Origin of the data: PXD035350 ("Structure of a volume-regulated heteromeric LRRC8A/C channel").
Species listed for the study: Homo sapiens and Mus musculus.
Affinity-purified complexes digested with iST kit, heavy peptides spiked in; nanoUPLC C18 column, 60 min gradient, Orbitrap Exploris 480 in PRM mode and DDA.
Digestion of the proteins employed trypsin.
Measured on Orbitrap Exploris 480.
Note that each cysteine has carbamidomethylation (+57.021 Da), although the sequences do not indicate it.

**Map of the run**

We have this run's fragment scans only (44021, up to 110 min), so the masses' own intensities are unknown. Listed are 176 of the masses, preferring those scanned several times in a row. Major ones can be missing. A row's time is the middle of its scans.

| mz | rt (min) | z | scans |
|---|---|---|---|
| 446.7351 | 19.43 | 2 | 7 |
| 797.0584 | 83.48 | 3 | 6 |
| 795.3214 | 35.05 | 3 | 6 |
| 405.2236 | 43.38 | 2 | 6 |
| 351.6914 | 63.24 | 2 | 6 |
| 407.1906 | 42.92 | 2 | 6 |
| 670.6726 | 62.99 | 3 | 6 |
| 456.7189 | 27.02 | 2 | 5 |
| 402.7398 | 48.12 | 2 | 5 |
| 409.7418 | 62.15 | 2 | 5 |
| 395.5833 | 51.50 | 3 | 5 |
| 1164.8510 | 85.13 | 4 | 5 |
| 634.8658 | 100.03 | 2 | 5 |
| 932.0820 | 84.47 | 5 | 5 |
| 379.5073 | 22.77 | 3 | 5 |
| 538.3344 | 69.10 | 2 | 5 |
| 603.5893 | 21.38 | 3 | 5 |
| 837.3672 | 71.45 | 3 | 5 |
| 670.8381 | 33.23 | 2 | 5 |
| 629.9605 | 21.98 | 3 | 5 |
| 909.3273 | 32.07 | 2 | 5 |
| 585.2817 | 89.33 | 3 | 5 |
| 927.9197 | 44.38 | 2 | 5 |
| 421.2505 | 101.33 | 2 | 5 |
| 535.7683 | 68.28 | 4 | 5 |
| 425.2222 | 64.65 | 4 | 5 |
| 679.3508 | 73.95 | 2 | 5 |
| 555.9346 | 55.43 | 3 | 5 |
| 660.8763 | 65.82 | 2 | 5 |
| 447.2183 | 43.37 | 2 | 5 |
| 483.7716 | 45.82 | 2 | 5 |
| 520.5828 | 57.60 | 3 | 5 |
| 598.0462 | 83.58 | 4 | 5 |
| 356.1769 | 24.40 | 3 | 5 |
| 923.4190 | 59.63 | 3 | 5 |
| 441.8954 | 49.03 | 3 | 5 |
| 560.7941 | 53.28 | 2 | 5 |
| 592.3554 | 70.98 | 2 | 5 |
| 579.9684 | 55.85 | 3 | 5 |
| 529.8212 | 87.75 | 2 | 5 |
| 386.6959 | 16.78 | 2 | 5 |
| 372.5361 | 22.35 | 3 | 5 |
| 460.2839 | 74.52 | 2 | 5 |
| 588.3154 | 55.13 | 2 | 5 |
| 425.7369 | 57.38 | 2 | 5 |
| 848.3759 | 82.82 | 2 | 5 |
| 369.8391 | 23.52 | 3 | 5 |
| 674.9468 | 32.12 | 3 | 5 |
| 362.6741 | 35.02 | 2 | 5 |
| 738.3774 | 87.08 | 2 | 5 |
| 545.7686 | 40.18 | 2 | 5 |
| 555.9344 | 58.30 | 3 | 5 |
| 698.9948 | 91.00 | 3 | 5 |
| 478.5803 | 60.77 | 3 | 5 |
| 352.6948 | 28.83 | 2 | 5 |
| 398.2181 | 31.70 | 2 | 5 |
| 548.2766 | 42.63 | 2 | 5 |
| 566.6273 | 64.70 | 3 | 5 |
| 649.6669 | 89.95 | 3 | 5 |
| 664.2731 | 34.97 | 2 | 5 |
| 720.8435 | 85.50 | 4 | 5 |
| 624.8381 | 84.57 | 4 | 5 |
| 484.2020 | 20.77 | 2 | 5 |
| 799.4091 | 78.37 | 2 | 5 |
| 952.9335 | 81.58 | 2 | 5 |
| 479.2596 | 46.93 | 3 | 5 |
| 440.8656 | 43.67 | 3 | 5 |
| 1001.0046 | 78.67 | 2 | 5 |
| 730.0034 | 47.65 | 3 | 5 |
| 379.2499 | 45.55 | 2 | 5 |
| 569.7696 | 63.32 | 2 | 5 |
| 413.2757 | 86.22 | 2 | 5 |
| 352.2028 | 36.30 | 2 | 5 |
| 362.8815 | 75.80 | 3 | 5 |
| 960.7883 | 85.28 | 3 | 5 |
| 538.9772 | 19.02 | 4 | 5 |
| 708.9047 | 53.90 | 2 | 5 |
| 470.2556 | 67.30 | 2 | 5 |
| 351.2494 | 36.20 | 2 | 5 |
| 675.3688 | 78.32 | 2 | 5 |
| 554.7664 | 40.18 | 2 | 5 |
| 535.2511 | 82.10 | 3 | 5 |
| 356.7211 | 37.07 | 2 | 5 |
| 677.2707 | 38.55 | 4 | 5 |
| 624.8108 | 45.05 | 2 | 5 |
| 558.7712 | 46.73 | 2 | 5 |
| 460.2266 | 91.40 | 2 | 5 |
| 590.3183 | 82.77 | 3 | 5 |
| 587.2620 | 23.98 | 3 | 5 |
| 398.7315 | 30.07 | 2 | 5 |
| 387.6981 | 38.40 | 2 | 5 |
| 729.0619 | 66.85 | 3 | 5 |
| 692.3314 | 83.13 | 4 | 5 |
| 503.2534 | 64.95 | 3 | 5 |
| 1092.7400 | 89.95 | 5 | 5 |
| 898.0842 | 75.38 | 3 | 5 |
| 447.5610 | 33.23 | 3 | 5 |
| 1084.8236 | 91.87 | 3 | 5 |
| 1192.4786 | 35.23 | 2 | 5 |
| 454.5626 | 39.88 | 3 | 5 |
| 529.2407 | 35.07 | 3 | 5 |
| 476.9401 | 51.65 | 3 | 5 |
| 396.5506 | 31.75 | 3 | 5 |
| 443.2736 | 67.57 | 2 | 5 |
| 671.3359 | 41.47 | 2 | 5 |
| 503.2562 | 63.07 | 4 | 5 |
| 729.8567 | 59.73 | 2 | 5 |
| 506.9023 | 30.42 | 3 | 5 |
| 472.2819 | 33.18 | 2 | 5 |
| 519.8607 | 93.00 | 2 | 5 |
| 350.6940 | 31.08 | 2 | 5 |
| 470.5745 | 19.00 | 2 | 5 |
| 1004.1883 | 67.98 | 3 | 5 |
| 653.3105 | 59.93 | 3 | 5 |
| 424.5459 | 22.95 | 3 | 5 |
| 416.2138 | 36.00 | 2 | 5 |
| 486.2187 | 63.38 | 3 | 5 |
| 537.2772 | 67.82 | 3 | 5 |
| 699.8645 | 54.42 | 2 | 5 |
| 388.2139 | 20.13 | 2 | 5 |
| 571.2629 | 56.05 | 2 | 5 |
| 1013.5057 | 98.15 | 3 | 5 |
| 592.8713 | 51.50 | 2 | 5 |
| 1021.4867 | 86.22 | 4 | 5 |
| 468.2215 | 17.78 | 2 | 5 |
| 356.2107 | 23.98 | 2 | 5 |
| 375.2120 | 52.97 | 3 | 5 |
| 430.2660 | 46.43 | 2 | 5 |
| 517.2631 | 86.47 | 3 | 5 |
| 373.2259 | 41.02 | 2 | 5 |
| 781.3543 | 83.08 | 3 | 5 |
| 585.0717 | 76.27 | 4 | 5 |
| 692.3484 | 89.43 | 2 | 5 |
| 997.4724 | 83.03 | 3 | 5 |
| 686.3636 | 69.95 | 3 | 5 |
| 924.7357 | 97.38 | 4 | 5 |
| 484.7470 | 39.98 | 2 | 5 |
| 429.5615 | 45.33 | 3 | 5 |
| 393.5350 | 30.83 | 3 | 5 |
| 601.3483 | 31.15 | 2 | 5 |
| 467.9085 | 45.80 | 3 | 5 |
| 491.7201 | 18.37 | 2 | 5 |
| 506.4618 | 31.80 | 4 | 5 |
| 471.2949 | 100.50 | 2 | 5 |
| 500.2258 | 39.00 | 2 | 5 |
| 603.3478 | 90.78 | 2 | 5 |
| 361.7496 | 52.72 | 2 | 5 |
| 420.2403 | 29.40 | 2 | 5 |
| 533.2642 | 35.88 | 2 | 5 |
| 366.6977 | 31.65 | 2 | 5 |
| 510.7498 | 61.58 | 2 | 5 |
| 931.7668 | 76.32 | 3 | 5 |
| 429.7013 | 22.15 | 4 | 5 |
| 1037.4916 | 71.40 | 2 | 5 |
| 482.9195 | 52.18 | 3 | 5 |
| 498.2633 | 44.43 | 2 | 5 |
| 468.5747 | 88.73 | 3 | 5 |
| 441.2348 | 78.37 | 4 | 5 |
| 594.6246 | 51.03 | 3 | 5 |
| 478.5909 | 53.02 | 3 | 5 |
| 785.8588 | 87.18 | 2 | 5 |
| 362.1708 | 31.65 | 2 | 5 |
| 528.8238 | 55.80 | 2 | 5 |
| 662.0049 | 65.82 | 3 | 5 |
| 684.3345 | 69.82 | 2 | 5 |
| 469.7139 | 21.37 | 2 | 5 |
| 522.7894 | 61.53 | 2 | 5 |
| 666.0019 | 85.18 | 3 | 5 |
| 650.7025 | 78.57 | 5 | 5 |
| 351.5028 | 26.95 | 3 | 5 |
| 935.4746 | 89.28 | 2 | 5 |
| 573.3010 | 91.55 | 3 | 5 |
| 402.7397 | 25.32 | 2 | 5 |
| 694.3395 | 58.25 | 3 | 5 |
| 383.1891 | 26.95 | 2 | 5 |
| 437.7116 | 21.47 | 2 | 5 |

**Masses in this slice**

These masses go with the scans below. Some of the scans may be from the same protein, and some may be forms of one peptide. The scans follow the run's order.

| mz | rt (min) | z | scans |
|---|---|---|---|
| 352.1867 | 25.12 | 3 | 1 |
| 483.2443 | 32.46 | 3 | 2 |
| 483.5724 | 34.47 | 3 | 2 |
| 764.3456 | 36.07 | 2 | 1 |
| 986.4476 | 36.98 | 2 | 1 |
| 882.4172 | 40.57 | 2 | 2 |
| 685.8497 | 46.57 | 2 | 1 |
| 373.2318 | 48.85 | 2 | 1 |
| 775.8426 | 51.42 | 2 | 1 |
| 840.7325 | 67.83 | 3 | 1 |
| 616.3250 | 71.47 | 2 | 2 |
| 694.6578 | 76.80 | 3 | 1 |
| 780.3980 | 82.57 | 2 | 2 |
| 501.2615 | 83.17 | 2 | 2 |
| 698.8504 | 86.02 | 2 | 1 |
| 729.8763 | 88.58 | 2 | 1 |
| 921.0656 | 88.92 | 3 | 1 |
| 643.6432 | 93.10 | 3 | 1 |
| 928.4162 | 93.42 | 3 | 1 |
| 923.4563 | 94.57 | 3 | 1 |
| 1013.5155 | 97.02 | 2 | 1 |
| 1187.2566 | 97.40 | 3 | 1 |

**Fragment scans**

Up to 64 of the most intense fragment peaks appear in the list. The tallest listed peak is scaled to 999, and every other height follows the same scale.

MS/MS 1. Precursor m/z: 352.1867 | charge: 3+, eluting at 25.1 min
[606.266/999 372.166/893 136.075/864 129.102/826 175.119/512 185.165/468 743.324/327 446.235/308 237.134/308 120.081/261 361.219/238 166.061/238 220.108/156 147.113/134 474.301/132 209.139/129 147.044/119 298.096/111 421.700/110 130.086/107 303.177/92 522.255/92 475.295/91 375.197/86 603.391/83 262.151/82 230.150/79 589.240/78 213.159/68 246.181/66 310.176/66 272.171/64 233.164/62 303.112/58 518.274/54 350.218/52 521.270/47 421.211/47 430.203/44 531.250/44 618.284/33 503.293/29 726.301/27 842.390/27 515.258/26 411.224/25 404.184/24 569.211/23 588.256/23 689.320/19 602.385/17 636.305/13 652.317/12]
Fragment ions:
y1 +R: 175.12
y3 +AE: 375.20
y4 +A: 446.24
y5 +C: 606.27
y6 +H: 743.32
y6²⁺: 372.17
y7 +V: 842.39
y7²⁺: 421.70
b2 +VI: 213.16
y5-H2O: 588.26
y5-NH3: 589.24
y6-NH3: 726.30
a2: 185.17
internal VH-CO: 209.14
internal VH: 237.13
internal HC: 298.10
internal CAA: 303.11
internal IVH: 350.22
Suggested sequence: VIVHCAAER
How sure: 99%
Source protein: Methionine adenosyltransferase 2 subunit beta (MAT2B, Q9NZL9)

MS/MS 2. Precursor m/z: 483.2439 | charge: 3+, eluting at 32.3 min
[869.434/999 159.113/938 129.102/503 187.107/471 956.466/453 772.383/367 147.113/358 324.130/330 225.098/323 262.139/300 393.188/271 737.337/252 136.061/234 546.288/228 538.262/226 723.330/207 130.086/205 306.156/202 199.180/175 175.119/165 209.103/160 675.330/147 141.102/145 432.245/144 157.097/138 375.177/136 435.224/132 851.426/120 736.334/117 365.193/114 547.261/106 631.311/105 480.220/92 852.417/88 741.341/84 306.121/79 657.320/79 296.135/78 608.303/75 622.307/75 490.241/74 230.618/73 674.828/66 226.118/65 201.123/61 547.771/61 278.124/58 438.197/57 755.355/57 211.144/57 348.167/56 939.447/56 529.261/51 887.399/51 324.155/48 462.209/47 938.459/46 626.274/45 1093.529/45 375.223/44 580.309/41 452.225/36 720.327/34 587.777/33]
Fragment ions:
y1 +K: 147.11
y2 +D: 262.14
y3 +L: 375.22
y4 +G: 432.25
y5 +N: 546.29
y6 +E: 675.33
y7 +P: 772.38
y8 +P: 869.43
y8²⁺: 435.22
y9 +S: 956.47
y10 +H: 1093.53
y10²⁺: 547.26
y12²⁺ +PA: 631.31
y13²⁺ +S: 674.83
b2 +VS: 187.11
y1-H2O: 129.10
y1-NH3: 130.09
y5-NH3: 529.26
y6-H2O: 657.32
y7-NH3: 755.36
y8-H2O: 851.43
y9-H2O: 938.46
y9-NH3: 939.45
y10-H2O²⁺: 538.26
y12-H2O²⁺: 622.31
a2: 159.11
internal AH: 209.10
internal HS: 225.10
internal AHS-H2O: 278.12
internal AHS: 296.14
internal PAH: 306.16
internal PPE: 324.16
internal SPAH: 393.19
internal PPEN: 438.20
internal PAHSP: 490.24
internal PPENGL: 608.30
internal PENGLD: 626.27
Suggested sequence: VSPAHSPPENGLDK
How sure: 99%
Source protein: Transducin-like enhancer protein 3 (TLE3, Q04726)

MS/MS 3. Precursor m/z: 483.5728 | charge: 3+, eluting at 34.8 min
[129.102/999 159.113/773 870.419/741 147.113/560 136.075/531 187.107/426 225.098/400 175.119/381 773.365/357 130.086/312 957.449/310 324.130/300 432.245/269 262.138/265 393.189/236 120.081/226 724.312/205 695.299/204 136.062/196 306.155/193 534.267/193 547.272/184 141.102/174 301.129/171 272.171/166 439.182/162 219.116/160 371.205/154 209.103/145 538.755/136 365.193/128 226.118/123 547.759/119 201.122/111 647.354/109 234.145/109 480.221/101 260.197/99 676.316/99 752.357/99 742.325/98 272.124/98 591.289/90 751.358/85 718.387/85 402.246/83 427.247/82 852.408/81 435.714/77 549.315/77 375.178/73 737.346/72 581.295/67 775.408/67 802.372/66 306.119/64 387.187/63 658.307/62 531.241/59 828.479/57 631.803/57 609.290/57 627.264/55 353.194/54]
Against scan 2, the neutral mass is about 0.99 Da heavier. Recurring here: that scan's b2, y1, y2 and y4. Moved by the same mass, divided by the ion's charge: that scan's y5 to 547.27, y6 to 676.32, y7 to 773.37, y8 to 870.42, y8²⁺ to 435.71.
Fragment ions:
y1 +K: 147.11
y2 +D: 262.14
y4 +GL: 432.25
y5 +N[+0.9840]: 547.27
y6 +E: 676.32
y7 +P: 773.37
y7²⁺: 387.19
y8 +P: 870.42
y8²⁺: 435.71
y9 +S: 957.45
y10²⁺ +H: 547.76
y12²⁺ +PA: 631.80
b2 +VS: 187.11
y1-H2O: 129.10
y1-NH3: 130.09
y6-H2O: 658.31
y8-H2O: 852.41
y10-H2O²⁺: 538.76
a2: 159.11
internal PAH: 306.16
internal SPAH: 393.19
internal PPEN[+0.9840]: 439.18
internal PPEN[+0.9840]GL: 609.29
internal PEN[+0.9840]GLD: 627.26
Suggested sequence: VSPAHSPPEN[+0.9840]GLDK
How sure: 99%
Source protein: Transducin-like enhancer protein 3 (TLE3, Q04726)

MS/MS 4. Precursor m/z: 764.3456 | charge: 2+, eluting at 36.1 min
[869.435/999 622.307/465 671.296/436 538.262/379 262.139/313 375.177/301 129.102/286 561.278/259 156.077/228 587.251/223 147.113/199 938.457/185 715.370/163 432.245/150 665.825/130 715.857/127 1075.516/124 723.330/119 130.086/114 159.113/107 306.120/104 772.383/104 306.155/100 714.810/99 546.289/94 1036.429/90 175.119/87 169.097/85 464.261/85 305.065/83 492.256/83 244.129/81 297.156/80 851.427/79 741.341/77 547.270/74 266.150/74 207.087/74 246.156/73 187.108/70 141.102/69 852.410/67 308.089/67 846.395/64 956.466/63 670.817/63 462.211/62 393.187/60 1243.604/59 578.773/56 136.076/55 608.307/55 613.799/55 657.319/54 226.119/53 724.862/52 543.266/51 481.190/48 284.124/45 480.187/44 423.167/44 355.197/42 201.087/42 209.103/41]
Against scan 2, the neutral mass is about 79.97 Da heavier. The peaks in common include scan 2's b2, y1, y2, y4, y5, y7 and y8. Moved by the same mass, divided by the ion's charge: scan 2's y9 to 1036.43, y10²⁺ to 587.25, y12²⁺ to 671.30, y13²⁺ to 714.81.
Fragment ions:
y1 +K: 147.11
y2 +D: 262.14
y4 +GL: 432.25
y5 +N: 546.29
y7 +PE: 772.38
y8 +P: 869.44
y9 +S[+79.9663]: 1036.43
y10²⁺ +H: 587.25
y12²⁺ +PA: 671.30
y13²⁺ +S: 714.81
b2 +VS: 187.11
b4 +PA: 355.20
b5 +H: 492.26
y1-H2O: 129.10
y1-NH3: 130.09
y2-H2O: 244.13
y6-H2O: 657.32
y8-H2O: 851.43
y8-NH3: 852.41
y9-H3PO4: 938.46
y10-H3PO4: 1075.52
y10-H3PO4²⁺: 538.26
y12-H3PO4: 1243.60
y12-H3PO4²⁺: 622.31
y13-H3PO4²⁺: 665.83
b2-H2O: 169.10
b3-H2O: 266.15
b6-H3PO4: 561.28
a2: 159.11
a5: 464.26
internal AH: 209.10
internal HS[+79.9663]: 305.07
internal PAH: 306.16
internal SPAH: 393.19
internal PPENGL: 608.31
Suggested sequence: VSPAHS[+79.9663]PPENGLDK
How sure: 99%
Source protein: Transducin-like enhancer protein 3 (TLE3, Q04726)

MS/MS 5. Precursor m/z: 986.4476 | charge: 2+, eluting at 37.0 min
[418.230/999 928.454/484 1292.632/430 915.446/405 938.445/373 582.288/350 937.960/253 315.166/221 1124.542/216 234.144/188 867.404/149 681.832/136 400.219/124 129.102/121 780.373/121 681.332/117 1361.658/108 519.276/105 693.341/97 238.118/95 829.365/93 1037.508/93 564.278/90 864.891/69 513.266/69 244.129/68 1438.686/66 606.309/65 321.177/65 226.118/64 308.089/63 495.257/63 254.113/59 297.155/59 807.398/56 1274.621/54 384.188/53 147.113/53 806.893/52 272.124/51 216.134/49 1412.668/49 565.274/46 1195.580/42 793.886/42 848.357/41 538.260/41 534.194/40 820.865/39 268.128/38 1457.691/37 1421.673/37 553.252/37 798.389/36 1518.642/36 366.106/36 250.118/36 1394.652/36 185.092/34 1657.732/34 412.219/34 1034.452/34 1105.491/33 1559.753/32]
Fragment ions:
y1 +K: 147.11
y2 +S: 234.14
y3 +S: 321.18
y4 +P: 418.23
y5 +T: 519.28
y6 +S: 606.31
y7 +S: 693.34
y8 +S: 780.37
y9 +S: 867.40
y10 +A: 938.45
y11 +V: 1037.51
y12 +S: 1124.54
y13 +A: 1195.58
y14 +P: 1292.63
y17 +PTS[+79.9663]: 1657.73
y17²⁺: 829.37
y18²⁺ +A: 864.89
b2 +KD: 244.13
b3 +A: 315.17
b4 +P: 412.22
b5 +T: 513.27
b8 +S[+79.9663]PA: 848.36
b10 +SV: 1034.45
b11 +A: 1105.49
b11²⁺: 553.25
y1-H2O: 129.10
y4-H2O: 400.22
y14-H2O: 1274.62
y15-H3PO4: 1361.66
y15-H3PO4²⁺: 681.33
y17-H3PO4: 1559.75
b2-H2O: 226.12
b3-H2O: 297.16
b5-H2O: 495.26
b6-H3PO4: 582.29
a2: 216.13
internal PS: 185.09
internal PSS-H2O: 254.11
internal PSS: 272.12
internal PTS[+79.9663]: 366.11
internal PTS[+79.9663]PA: 534.19
y15-H3PO4²⁺ isotope: 681.83
Suggested sequence: KDAPTS[+79.9663]PASVASSSSTPSSK
How sure: 99%
Source protein: Transducin-like enhancer protein 3 (TLE3, Q04726)

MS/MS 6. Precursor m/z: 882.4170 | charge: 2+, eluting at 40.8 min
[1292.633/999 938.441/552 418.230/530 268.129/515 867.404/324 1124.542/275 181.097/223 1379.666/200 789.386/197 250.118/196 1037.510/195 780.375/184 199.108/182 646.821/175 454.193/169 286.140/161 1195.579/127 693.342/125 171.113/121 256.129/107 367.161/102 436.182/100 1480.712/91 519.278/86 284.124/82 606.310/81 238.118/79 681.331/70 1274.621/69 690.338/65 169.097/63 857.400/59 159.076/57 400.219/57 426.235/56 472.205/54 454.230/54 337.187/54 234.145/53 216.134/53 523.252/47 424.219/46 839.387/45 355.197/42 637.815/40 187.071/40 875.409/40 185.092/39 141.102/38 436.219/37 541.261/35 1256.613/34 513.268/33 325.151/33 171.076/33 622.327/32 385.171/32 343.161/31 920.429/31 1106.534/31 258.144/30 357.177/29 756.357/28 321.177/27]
Relative to scan 5, the neutral mass is about 208.06 Da lighter. The peaks in common include scan 5's y7, y8, y9, y10, y11, y12, y13 and y14.
Fragment ions:
y2 +SK: 234.15
y3 +S: 321.18
y4 +P: 418.23
y5 +T: 519.28
y6 +S: 606.31
y7 +S: 693.34
y8 +S: 780.38
y9 +S: 867.40
y10 +A: 938.44
y11 +V: 1037.51
y12 +S: 1124.54
y13 +A: 1195.58
y14 +P: 1292.63
y14²⁺: 646.82
y15 +S: 1379.67
y15²⁺: 690.34
y16 +T: 1480.71
y17²⁺ +P: 789.39
b2 +DA: 187.07
b3 +P: 284.12
b4 +T: 385.17
b5 +S: 472.21
y2-H2O: 216.13
y4-H2O: 400.22
y10-H2O: 920.43
y12-H2O: 1106.53
y14-H2O: 1274.62
y14-H2O²⁺: 637.82
y15-H2O²⁺: 681.33
b4-H2O: 367.16
b5-H2O: 454.19
a2: 159.08
a3: 256.13
a4: 357.18
internal AP-CO: 141.10
internal AP: 169.10
internal VA: 171.11
internal PT-H2O: 181.10
internal SP: 185.09
internal PT: 199.11
internal ASV: 258.14
internal PTS-H2O: 268.13
internal PTS: 286.14
internal SPAS: 343.16
internal PASV: 355.20
internal PASVA: 426.24
internal PTSPA: 454.23
internal PASVAS: 513.27
internal PTSPAS: 541.26
Suggested sequence: DAPTSPASVASSSSTPSSK
How sure: 99%
Source protein: Transducin-like enhancer protein 3 (TLE3, Q04726)

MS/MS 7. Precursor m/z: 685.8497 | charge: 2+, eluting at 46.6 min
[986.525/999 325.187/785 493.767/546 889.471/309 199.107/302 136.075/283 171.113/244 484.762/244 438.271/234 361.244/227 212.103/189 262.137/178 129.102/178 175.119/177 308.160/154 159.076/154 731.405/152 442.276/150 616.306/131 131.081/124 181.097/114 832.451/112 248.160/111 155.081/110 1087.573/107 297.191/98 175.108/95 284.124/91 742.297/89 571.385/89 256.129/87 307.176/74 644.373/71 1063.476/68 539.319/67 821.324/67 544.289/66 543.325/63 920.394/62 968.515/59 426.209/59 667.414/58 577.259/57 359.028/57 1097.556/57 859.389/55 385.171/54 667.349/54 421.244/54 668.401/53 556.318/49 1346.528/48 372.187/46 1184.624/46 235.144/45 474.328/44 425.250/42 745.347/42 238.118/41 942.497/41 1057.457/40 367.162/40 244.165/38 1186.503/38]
Fragment ions:
y1 +R: 175.12
y4 +PGL: 442.28
y5 +T: 543.33
y6 +T: 644.37
y7 +S: 731.41
y8 +T: 832.45
y9 +G: 889.47
y10 +P: 986.53
y10²⁺: 493.77
y11 +T: 1087.57
y11²⁺: 544.29
y12 +P: 1184.62
b3 +DAP: 284.12
b4 +T: 385.17
y4-NH3: 425.25
y10-H2O: 968.52
y10-H2O²⁺: 484.76
b4-H2O: 367.16
a2: 159.08
a3: 256.13
internal PG: 155.08
internal GL: 171.11
internal PT-H2O: 181.10
internal PT: 199.11
Suggested sequence: DAPTPGTSTTPGLR
How sure: 99%
Source protein: Transducin-like enhancer protein 3 (TLE3, Q04726)

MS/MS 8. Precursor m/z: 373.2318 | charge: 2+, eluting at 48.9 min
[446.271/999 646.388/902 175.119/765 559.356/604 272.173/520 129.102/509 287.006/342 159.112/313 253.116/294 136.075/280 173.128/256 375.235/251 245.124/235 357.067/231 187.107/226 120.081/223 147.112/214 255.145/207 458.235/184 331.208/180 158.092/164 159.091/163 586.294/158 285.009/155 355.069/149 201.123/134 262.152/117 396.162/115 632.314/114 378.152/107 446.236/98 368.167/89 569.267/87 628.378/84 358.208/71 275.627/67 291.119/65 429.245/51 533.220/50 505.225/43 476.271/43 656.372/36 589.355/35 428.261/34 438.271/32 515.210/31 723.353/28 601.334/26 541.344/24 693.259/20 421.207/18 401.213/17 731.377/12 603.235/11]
Fragment ions:
y1 +R: 175.12
y2 +S: 262.15
y3 +I: 375.24
y4 +A: 446.27
y5 +I: 559.36
y6 +S: 646.39
b2 +VS: 187.11
y1-NH3: 158.09
y2-NH3: 245.12
y3-NH3: 358.21
y4-H2O: 428.26
y4-NH3: 429.25
y5-H2O: 541.34
y6-H2O: 628.38
a2: 159.11
internal SI-CO: 173.13
internal SI: 201.12
Suggested sequence: VSIAISR
How sure: 99%
Source protein: A-kinase anchor protein 9 (AKAP9, Q99996)
Likely co-fragmented peptide: HGNSHQGEPR, charge 3, m/z 373.51; its peaks: y2 272.17, b4 396.16, y3 401.21, y4 458.24, b5 533.22, y5 586.29, y6 723.35

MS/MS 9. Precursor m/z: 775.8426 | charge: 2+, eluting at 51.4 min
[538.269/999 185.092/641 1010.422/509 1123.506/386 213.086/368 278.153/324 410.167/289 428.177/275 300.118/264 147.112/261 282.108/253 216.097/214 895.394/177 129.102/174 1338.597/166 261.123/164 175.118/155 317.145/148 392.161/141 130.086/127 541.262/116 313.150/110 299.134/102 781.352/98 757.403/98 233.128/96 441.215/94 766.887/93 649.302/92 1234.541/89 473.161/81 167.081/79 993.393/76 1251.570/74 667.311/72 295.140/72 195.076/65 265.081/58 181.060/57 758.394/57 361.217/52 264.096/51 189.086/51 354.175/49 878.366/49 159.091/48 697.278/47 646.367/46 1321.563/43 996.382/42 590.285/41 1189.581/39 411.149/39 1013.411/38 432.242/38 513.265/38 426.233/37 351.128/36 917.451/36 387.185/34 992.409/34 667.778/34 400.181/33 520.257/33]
Fragment ions:
y1 +K: 147.11
y2 +M: 278.15
y3 +Y: 441.22
y4 +P: 538.27
y5 +E: 667.31
y6 +N: 781.35
y7 +N: 895.39
y8 +D: 1010.42
y9 +I: 1123.51
y10 +Q: 1251.57
y11 +S: 1338.60
b2 +DP: 213.09
b3 +S: 300.12
b4 +Q: 428.18
b5 +I: 541.26
b9: 1013.41
y1-H2O: 129.10
y1-NH3: 130.09
y2-NH3: 261.12
y4-H2O: 520.26
y5-H2O: 649.30
y7-NH3: 878.37
y8-H2O: 992.41
y8-NH3: 993.39
y10-NH3: 1234.54
y11-NH3: 1321.56
b2-H2O: 195.08
b3-H2O: 282.11
b4-H2O: 410.17
b4-NH3: 411.15
b9-NH3: 996.38
a2: 185.09
a4: 400.18
a5: 513.27
internal SQ: 216.10
internal PSQ-H2O: 295.14
internal PSQ: 313.15
internal PYM: 392.16
internal PSQI: 426.23
internal DNNE: 473.16
Suggested sequence: DPSQIDNNEPYMK
How sure: 99%
Source protein: Eukaryotic translation initiation factor 3 subunit I (EIF3I, Q13347)

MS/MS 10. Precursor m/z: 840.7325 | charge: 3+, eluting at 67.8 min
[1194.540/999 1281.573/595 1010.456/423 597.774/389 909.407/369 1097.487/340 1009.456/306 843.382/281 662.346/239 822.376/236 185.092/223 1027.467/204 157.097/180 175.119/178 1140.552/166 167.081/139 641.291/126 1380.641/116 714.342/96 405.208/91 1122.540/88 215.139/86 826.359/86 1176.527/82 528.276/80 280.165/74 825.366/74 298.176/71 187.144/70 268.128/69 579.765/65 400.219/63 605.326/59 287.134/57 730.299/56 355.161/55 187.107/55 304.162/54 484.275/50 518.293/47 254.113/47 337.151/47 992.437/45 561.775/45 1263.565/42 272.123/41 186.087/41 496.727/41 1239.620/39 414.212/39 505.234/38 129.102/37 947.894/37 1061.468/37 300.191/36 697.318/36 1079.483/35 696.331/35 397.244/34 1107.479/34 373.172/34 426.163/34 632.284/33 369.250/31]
Fragment ions:
y1 +R: 175.12
y2 +E: 304.16
y3 +T: 405.21
y4 +L: 518.29
y5 +S: 605.33
y6 +G: 662.35
y7 +C: 822.38
y8 +S: 909.41
y9 +T: 1010.46
y10 +S: 1097.49
y11 +P: 1194.54
y11²⁺: 597.77
y12 +S: 1281.57
y12²⁺: 641.29
y13 +V: 1380.64
b2 +LT: 215.14
b4 +GQ: 400.22
b5 +Q: 528.28
b7 +GE: 714.34
b8 +E: 843.38
b10 +PS: 1027.47
b11 +L: 1140.55
b12 +V: 1239.62
y2-NH3: 287.13
y9-H2O: 992.44
y9-H2O²⁺: 496.73
y10-H2O: 1079.48
y11-H2O: 1176.53
y12-H2O: 1263.57
y12-H2O²⁺: 632.28
b7-H2O: 696.33
b7-NH3: 697.32
b8-H2O: 825.37
b8-NH3: 826.36
b10-H2O: 1009.46
b11-H2O: 1122.54
a2: 187.14
internal PS-CO: 157.10
internal PS-H2O: 167.08
internal PS: 185.09
internal GQ: 186.09
internal VS: 187.11
internal SPS-H2O: 254.11
internal SPS: 272.12
internal PSL-H2O: 280.17
internal PSL: 298.18
internal SLV: 300.19
internal SPST: 373.17
internal PSLV: 397.24
internal PSLVS: 484.28
Suggested sequence: LTGQQGEEPSLVSPSTSCGSLTER
How sure: 99%
Source protein: A-kinase anchor protein 9 (AKAP9, Q99996)

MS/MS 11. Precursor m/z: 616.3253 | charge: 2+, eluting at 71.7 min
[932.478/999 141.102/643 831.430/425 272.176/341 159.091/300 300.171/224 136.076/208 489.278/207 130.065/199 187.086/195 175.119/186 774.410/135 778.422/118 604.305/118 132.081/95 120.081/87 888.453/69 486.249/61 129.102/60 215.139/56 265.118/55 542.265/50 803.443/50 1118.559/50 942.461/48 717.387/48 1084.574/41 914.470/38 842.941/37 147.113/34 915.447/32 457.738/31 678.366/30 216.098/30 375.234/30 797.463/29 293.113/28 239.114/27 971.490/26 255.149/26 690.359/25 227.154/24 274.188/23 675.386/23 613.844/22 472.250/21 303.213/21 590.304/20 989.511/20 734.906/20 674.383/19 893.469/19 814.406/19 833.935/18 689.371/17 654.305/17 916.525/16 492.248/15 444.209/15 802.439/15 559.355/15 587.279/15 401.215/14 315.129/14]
Fragment ions:
y1 +R: 175.12
y2 +V: 274.19
y3 +T: 375.23
y4 +N: 489.28
y5 +D: 604.31
y6 +L: 717.39
y7 +G: 774.41
y8 +G: 831.43
y9 +T: 932.48
y10 +W: 1118.56
b2 +LW: 300.17
b3 +T: 401.22
y4-NH3: 472.25
y5-NH3: 587.28
y8-NH3: 814.41
y9-H2O: 914.47
y9-NH3: 915.45
y9-H2O²⁺: 457.74
a2: 272.18
internal NT: 216.10
internal LDNT: 444.21
imm W: 159.09
Suggested sequence: LWTGGLDNTVR
How sure: 99%
Source protein: Transducin-like enhancer protein 3 (TLE3, Q04726) (or a close relative)
Likely co-fragmented peptide: ENALQDSILAR, charge 2, m/z 615.33; its peaks: b3 315.13, y5 559.36, y6 674.38, y7 802.44

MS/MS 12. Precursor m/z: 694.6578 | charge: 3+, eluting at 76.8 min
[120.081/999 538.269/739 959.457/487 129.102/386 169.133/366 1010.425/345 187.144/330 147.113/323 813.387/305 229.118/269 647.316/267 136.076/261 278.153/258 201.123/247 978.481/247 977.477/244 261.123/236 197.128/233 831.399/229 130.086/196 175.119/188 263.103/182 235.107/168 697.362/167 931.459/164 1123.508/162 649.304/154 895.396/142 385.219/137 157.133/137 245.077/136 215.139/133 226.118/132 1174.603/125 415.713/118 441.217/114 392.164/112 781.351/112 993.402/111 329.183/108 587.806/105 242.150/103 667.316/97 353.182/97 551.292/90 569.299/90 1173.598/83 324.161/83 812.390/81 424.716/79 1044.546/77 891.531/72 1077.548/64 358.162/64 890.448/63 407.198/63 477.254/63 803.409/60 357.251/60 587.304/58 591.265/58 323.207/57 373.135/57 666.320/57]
Relative to scan 9, this peptide measures about 531.28 Da heavier. Shared peaks include scan 9's y2, y3, y4, y5, y6, y7, y8 and y9. Moved by the same mass: scan 9's b3 to 831.40 (b7 here), b4 to 959.46 (b8 here).
Fragment ions:
y1 +K: 147.11
y2 +M: 278.15
y3 +Y: 441.22
y4 +P: 538.27
y5 +E: 667.32
y6 +N: 781.35
y7 +N: 895.40
y8 +D: 1010.43
y9 +I: 1123.51
b2 +FD: 263.10
b5 +LRD: 647.32
b5²⁺: 324.16
b7 +PS: 831.40
b8 +Q: 959.46
y1-H2O: 129.10
y1-NH3: 130.09
y2-NH3: 261.12
y5-H2O: 649.30
y8-NH3: 993.40
b7-H2O: 813.39
b7-H2O²⁺: 407.20
a2: 235.11
a7: 803.41
a8: 931.46
internal DL-CO: 201.12
internal DL: 229.12
internal QI: 242.15
internal SQI: 329.18
internal DLR: 385.22
internal PYM: 392.16
imm F: 120.08
imm Y: 136.08
Suggested sequence: FDLRDPSQIDNNEPYMK
How sure: 99%
Source protein: Eukaryotic translation initiation factor 3 subunit I (EIF3I, Q13347)

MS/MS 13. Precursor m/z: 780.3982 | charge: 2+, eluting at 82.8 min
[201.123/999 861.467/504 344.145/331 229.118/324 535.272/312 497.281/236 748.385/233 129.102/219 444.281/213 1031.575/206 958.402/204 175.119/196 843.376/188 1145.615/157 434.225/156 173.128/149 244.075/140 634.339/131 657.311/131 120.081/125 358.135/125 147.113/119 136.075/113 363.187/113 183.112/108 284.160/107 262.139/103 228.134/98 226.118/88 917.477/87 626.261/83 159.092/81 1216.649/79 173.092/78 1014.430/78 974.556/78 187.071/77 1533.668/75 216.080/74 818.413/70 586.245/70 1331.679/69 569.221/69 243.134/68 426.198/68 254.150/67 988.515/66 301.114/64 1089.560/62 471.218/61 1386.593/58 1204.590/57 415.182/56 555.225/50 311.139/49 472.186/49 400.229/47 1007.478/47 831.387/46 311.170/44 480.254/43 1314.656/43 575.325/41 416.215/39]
Fragment ions:
y1 +K: 147.11
y2 +D: 262.14
y3 +T: 363.19
y4 +A: 434.23
y5 +T: 535.27
y6 +V: 634.34
y7 +N: 748.39
y8 +L: 861.47
y9 +I: 974.56
y10 +G: 1031.58
y11 +N: 1145.62
y12 +A: 1216.65
y13 +D: 1331.68
b2 +DI: 229.12
b3 +D: 344.15
b4 +A: 415.18
b6 +NG: 586.25
y1-H2O: 129.10
y4-H2O: 416.22
y13-NH3: 1314.66
b6-NH3: 569.22
a2: 201.12
internal TA: 173.09
internal DA: 187.07
internal LN: 228.13
internal DAN: 301.11
internal DANG: 358.14
Suggested sequence: DIDANGILNVTATDK
How sure: 99%
Source protein: Heat shock 70 kDa protein 1A (HSPA1A, P0DMV8) (or a close relative)

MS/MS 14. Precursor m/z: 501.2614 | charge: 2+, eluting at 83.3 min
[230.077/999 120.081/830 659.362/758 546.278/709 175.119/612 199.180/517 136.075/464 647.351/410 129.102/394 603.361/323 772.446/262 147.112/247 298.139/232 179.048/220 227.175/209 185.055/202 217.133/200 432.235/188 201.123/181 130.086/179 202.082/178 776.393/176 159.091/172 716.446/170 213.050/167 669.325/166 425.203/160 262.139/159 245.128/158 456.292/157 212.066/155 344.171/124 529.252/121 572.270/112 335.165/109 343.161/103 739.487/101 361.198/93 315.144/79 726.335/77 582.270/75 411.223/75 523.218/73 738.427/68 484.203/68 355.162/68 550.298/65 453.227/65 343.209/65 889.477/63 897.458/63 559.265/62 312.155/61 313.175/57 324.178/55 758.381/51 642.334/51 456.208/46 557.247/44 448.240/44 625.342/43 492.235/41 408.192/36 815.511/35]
Fragment ions:
y1 +R: 175.12
y2 +W: 361.20
y3 +A: 432.24
y4 +N: 546.28
y5 +L: 659.36
y6 +L: 772.45
b2 +DN: 230.08
b3 +L: 343.16
y2-NH3: 344.17
y4-NH3: 529.25
y5-NH3: 642.33
b2-H2O: 212.07
b2-NH3: 213.05
a2: 202.08
imm W: 159.09
Suggested sequence: DNLLNAWR
How sure: 99%
Source protein: Transducin-like enhancer protein 3 (TLE3, Q04726) (or a close relative)
Likely co-fragmented peptide: LLEPFEVR, charge 2, m/z 501.78; its peaks: b2 227.18, y4 550.30, y5 647.35, y6 776.39, y7 889.48

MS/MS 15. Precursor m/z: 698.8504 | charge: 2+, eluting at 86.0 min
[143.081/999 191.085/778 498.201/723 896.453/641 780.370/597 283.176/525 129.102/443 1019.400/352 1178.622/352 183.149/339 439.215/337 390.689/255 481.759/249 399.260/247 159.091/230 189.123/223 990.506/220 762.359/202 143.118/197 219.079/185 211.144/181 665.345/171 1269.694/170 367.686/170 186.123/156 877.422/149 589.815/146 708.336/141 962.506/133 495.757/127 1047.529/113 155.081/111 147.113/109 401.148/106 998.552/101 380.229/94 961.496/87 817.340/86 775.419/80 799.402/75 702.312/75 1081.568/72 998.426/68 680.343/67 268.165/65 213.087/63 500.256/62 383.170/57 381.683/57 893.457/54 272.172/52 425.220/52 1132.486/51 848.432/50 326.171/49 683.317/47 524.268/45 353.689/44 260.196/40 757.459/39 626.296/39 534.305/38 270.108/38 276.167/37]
Fragment ions:
y2 +GI: 189.12
y4 +PI: 399.26
y8: 799.40
y9 +P: 896.45
y11 +GK: 1081.57
y12 +P: 1178.62
y12²⁺: 589.82
b2 +SM: 219.08
b8-H2O²⁺: 367.69
a2: 191.09
internal PIG: 268.17
internal PGK: 283.18
internal DPI: 326.17
internal PGKP: 380.23
internal PGMD: 401.15
internal PPGMD: 498.20
internal PGKPPG: 534.31
Suggested sequence: SMPGKPPGMDPIGI
How sure: 75%
Source protein: Transducin-like enhancer protein 3 (TLE3, Q04726), if the peptide is right

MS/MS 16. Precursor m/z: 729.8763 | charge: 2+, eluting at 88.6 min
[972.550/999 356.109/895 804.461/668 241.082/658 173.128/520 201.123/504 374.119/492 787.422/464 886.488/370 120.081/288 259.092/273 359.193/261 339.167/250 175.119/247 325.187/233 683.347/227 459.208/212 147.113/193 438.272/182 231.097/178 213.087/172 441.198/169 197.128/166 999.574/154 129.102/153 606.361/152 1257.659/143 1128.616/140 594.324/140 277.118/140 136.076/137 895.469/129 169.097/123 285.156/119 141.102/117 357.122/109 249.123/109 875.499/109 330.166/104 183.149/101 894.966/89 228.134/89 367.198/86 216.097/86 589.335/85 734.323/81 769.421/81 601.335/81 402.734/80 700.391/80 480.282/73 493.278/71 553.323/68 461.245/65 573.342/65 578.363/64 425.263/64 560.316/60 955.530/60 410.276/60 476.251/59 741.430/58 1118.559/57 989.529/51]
Fragment ions:
y1 +K: 147.11
y3 +YG: 367.20
y4 +L: 480.28
y5 +N: 594.32
y7 +PL: 804.46
y7²⁺: 402.73
y8 +A: 875.50
y9 +P: 972.55
b2 +EE: 259.09
b3 +D: 374.12
y1-H2O: 129.10
y9-NH3: 955.53
b2-H2O: 241.08
b3-H2O: 356.11
a2: 231.10
internal PA-CO: 141.10
internal PA: 169.10
internal LN: 228.13
internal PLN: 325.19
internal PLNL: 438.27
internal PAPLN: 493.28
internal PLNLY: 601.34
internal PAPLNL: 606.36
imm Y: 136.08
Suggested sequence: EEDIPAPLNLYGK
How sure: 99%
Source protein: Methionine adenosyltransferase 2 subunit beta (MAT2B, Q9NZL9)
Likely co-fragmented peptide: SIEEIVSFQHLR, charge 2, m/z 729.39; its peaks: y1 175.12, b2 201.12, b3 330.17, y3 425.26, b4 459.21, y4 553.32, y5 700.39, y6 787.42, y7 886.49, y8 999.57, y9 1128.62, y10 1257.66

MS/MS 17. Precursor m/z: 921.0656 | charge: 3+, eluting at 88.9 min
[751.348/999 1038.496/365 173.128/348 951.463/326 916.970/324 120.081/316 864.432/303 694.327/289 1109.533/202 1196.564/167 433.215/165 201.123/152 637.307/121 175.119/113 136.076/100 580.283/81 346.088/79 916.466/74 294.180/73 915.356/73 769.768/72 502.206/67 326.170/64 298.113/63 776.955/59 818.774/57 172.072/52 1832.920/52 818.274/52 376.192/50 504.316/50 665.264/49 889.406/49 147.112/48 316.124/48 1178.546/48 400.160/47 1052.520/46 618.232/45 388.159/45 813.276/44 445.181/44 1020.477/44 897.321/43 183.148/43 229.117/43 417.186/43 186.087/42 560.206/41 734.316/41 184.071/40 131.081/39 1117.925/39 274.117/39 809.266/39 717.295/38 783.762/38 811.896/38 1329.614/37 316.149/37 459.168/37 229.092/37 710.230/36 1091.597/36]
Fragment ions: no assignments
Suggested sequence: no peptide assigned

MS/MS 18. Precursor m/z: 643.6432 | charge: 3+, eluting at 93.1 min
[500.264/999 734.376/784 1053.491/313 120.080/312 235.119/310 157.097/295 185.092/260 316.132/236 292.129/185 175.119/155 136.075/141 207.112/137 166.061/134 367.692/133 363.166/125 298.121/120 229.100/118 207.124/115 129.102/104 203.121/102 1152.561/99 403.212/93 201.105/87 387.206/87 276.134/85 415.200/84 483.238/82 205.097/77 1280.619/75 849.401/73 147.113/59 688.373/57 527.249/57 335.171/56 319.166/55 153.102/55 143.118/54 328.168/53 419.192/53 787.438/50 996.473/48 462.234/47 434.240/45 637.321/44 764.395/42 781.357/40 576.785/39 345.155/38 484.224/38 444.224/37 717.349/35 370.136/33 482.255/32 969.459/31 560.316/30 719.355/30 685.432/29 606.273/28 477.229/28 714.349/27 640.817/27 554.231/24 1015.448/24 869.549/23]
Fragment ions:
y1 +R: 175.12
y3 +PM: 403.21
y4 +P: 500.26
y5 +H: 637.32
y5²⁺: 319.17
y6 +P: 734.38
y6²⁺: 367.69
y7 +D: 849.40
y8 +F: 996.47
y9 +G: 1053.49
y9²⁺: 527.25
y10 +V: 1152.56
y10²⁺: 576.79
y12 +GA: 1280.62
y12²⁺: 640.82
y13²⁺ +F: 714.35
b2 +SP: 185.09
b3 +M: 316.13
b4 +V: 415.20
y4-H2O: 482.26
y4-NH3: 483.24
y6-NH3: 717.35
b3-H2O: 298.12
b5-H2O: 484.22
a2: 157.10
a4: 387.21
internal PM-CO: 201.11
internal FG: 205.10
internal PH-CO: 207.12
internal PM: 229.10
internal PH: 235.12
internal FGA: 276.13
internal SFG: 292.13
internal PMV: 328.17
internal SFGA: 363.17
internal VGFD: 419.19
imm F: 120.08
Suggested sequence: SPMVSFGAVGFDPHPPMR
How sure: 99%
Source protein: Transducin-like enhancer protein 3 (TLE3, Q04726)

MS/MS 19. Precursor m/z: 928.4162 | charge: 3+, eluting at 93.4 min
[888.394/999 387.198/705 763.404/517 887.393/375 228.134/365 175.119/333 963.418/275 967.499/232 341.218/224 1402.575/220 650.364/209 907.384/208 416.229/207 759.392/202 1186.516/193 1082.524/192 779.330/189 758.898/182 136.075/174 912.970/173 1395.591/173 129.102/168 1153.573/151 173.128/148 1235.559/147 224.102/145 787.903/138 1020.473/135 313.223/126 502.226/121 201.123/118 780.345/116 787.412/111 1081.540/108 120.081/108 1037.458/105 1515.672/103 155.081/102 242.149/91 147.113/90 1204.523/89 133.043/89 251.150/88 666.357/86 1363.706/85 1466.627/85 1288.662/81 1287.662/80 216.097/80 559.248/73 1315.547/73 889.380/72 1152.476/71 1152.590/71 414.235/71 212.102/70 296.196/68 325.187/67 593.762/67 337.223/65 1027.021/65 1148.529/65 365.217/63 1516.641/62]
Fragment ions:
y1 +R: 175.12
y3 +PD: 387.20
y4 +D: 502.23
y6 +NY: 779.33
y7 +Q: 907.38
y8 +L: 1020.47
y9 +Q: 1148.53
y10 +S: 1235.56
y11 +C: 1395.59
y12 +A: 1466.63
b9: 963.42
b12 +PGS: 1204.52
y7-H2O: 889.38
b12-H2O: 1186.52
imm F: 120.08
imm C(cam): 133.04
imm Y: 136.08
Suggested sequence: YPGTPADFNPGSLACSQLQNYDPDR
How sure: 99%
Source protein: A-kinase anchor protein 9 (AKAP9, Q99996)

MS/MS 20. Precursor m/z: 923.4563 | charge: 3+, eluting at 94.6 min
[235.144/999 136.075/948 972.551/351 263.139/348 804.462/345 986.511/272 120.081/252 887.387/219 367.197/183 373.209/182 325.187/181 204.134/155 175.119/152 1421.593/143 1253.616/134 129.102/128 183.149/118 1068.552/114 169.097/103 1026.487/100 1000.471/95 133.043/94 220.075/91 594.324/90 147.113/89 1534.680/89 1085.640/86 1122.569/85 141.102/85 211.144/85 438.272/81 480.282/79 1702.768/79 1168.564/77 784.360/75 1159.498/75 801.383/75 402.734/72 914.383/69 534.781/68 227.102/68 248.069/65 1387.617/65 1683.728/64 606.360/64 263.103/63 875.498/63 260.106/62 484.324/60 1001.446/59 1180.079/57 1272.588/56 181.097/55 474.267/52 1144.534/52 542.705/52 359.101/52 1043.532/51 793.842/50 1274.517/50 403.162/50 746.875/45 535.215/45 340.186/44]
Against scan 16, the neutral mass is about 1309.61 Da heavier. Recurring here: that scan's y1, y3, y4, y5, y7, y7²⁺, y8 and y9. Moved by the same mass: scan 16's b3 to 1683.73 (b14 here).
Fragment ions:
y1 +K: 147.11
y2 +G: 204.13
y3 +Y: 367.20
y4 +L: 480.28
y5 +N: 594.32
y7 +PL: 804.46
y7²⁺: 402.73
y8 +A: 875.50
y9 +P: 972.55
y10 +I: 1085.64
y17²⁺: 986.51
y18²⁺ +N: 1043.53
y20²⁺ +GT: 1122.57
y21²⁺ +D: 1180.08
y22²⁺ +F: 1253.62
b2 +YV: 263.14
b14: 1683.73
y1-H2O: 129.10
a2: 235.14
internal PA-CO: 141.10
internal PA: 169.10
internal IP-CO: 183.15
internal IP: 211.14
internal FD: 263.10
internal PLN: 325.19
internal PLNL: 438.27
internal PAPLNL: 606.36
imm F: 120.08
imm Y: 136.08
Suggested sequence: YVFDGTNPPYREEDIPAPLNLYGK
How sure: 99%
Source protein: Methionine adenosyltransferase 2 subunit beta (MAT2B, Q9NZL9)

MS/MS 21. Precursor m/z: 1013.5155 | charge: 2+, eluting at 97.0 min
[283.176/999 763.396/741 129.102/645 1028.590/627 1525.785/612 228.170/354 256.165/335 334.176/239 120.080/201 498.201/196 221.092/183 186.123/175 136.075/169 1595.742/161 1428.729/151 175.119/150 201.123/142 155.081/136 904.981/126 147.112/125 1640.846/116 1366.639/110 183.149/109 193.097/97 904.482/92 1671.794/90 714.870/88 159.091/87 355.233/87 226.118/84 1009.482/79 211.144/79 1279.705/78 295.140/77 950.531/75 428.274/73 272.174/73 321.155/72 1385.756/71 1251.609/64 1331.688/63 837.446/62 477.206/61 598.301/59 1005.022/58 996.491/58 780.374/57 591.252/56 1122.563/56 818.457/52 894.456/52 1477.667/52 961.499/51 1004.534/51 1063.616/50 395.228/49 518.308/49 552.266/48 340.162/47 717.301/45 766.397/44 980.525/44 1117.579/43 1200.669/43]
Fragment ions:
y1 +R: 175.12
y8: 818.46
y10 +PI: 1028.59
y13 +GMD: 1331.69
y14 +P: 1428.73
y14²⁺: 714.87
y15 +P: 1525.79
y15²⁺: 763.40
y18²⁺ +PGK: 904.48
b6: 598.30
internal PGK: 283.18
internal PPGMD: 498.20
y18²⁺ isotope: 904.98
Suggested sequence: SMPGKPPGMDPIGIMASALR
How sure: 90%
Source protein: Transducin-like enhancer protein 3 (TLE3, Q04726)

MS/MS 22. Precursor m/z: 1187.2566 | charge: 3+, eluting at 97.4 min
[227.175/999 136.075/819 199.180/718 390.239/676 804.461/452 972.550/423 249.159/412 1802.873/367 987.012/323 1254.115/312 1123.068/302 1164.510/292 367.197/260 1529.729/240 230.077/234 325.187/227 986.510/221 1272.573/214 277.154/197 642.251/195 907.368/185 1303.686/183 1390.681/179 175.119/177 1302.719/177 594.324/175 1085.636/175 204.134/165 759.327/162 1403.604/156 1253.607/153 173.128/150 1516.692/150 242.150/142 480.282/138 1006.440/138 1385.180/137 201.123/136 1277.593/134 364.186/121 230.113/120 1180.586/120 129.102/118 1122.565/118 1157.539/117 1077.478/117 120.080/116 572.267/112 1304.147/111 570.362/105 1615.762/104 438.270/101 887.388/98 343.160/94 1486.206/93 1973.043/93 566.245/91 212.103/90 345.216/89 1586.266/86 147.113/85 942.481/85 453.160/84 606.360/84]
Against scan 20, this peptide measures about 791.40 Da heavier. The peaks in common include scan 20's y4, y5, y7, y9, y10, y17²⁺, y20²⁺ and y22²⁺.
Fragment ions:
y1 +K: 147.11
y2 +G: 204.13
y3 +Y: 367.20
y4 +L: 480.28
y5 +N: 594.32
y7 +PL: 804.46
y9 +PA: 972.55
y10 +I: 1085.64
y17²⁺: 986.51
y20²⁺ +GTN: 1122.57
y22²⁺ +FD: 1253.61
b2 +LI: 227.18
b3 +Y: 390.24
y1-H2O: 129.10
a2: 199.18
internal IS-CO: 173.13
internal IS: 201.12
internal NP: 212.10
internal IY-CO: 249.16
internal IY: 277.15
internal PLN: 325.19
internal YIS: 364.19
internal PLNL: 438.27
internal SSDY: 453.16
internal PAPLNL: 606.36
imm F: 120.08
imm Y: 136.08
y17²⁺ isotope: 987.01
y20²⁺ isotope: 1123.07
y22²⁺ isotope: 1254.12
Suggested sequence: LIYISSDYVFDGTNPPYREEDIPAPLNLYGK
How sure: 90%
Source protein: Methionine adenosyltransferase 2 subunit beta (MAT2B, Q9NZL9)

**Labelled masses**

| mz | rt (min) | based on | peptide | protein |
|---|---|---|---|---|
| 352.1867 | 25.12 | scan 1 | VIVHCAAER | MAT2B |
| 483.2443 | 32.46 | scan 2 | VSPAHSPPENGLDK | TLE3 |
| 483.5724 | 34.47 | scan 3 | VSPAHSPPEN[+0.9840]GLDK | TLE3 |
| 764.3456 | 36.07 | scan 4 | VSPAHS[+79.9663]PPENGLDK | TLE3 |
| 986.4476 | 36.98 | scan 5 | KDAPTS[+79.9663]PASVASSSSTPSSK | TLE3 |
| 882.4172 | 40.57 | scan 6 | DAPTSPASVASSSSTPSSK | TLE3 |
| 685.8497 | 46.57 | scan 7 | DAPTPGTSTTPGLR | TLE3 |
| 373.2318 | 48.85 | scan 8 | VSIAISR | AKAP9 |
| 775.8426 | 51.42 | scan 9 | DPSQIDNNEPYMK | EIF3I |
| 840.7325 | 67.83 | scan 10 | LTGQQGEEPSLVSPSTSCGSLTER | AKAP9 |
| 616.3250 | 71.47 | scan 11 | LWTGGLDNTVR | TLE3 (or a close relative) |
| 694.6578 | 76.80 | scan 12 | FDLRDPSQIDNNEPYMK | EIF3I |
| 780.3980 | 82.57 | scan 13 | DIDANGILNVTATDK | HSPA1A (or a close relative) |
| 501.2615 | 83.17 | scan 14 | DNLLNAWR | TLE3 (or a close relative) |
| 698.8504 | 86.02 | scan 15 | SMPGKPPGMDPIGI (uncertain) | TLE3, if the peptide is right |
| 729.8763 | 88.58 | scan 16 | EEDIPAPLNLYGK | MAT2B |
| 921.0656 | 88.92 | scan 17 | not assigned | - |
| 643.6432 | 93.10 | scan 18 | SPMVSFGAVGFDPHPPMR | TLE3 |
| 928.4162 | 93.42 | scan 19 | YPGTPADFNPGSLACSQLQNYDPDR | AKAP9 |
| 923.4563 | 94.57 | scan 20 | YVFDGTNPPYREEDIPAPLNLYGK | MAT2B |
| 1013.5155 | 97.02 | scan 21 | SMPGKPPGMDPIGIMASALR | TLE3 |
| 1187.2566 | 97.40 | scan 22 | LIYISSDYVFDGTNPPYREEDIPAPLNLYGK | MAT2B |

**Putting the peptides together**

- Scans 1, 16, 20 and 22: 4 peptides of Methionine adenosyltransferase 2 subunit beta (MAT2B, Q9NZL9). These scans cover residues 89-97 and 131-161 of its 334 residues.
- Scans 2, 3, 4, 5, 6, 7, 11, 14, 18 and 21: 8 peptides of Transducin-like enhancer protein 3 (TLE3, Q04726). These scans cover residues 262-275, 281-300, 325-358, 413-430, 633-643 and 721-728 of its 772 residues. 2 of the peptides could also come from a close relative. Scan 15 may belong here too.
- Scans 8, 10 and 19: 3 peptides of A-kinase anchor protein 9 (AKAP9, Q99996). These scans cover residues 3564-3587, 3771-3777 and 3850-3874 of its 3907 residues.
- Scans 9 and 12: 2 peptides of Eukaryotic translation initiation factor 3 subunit I (EIF3I, Q13347). These scans cover residues 125-141 of its 325 residues.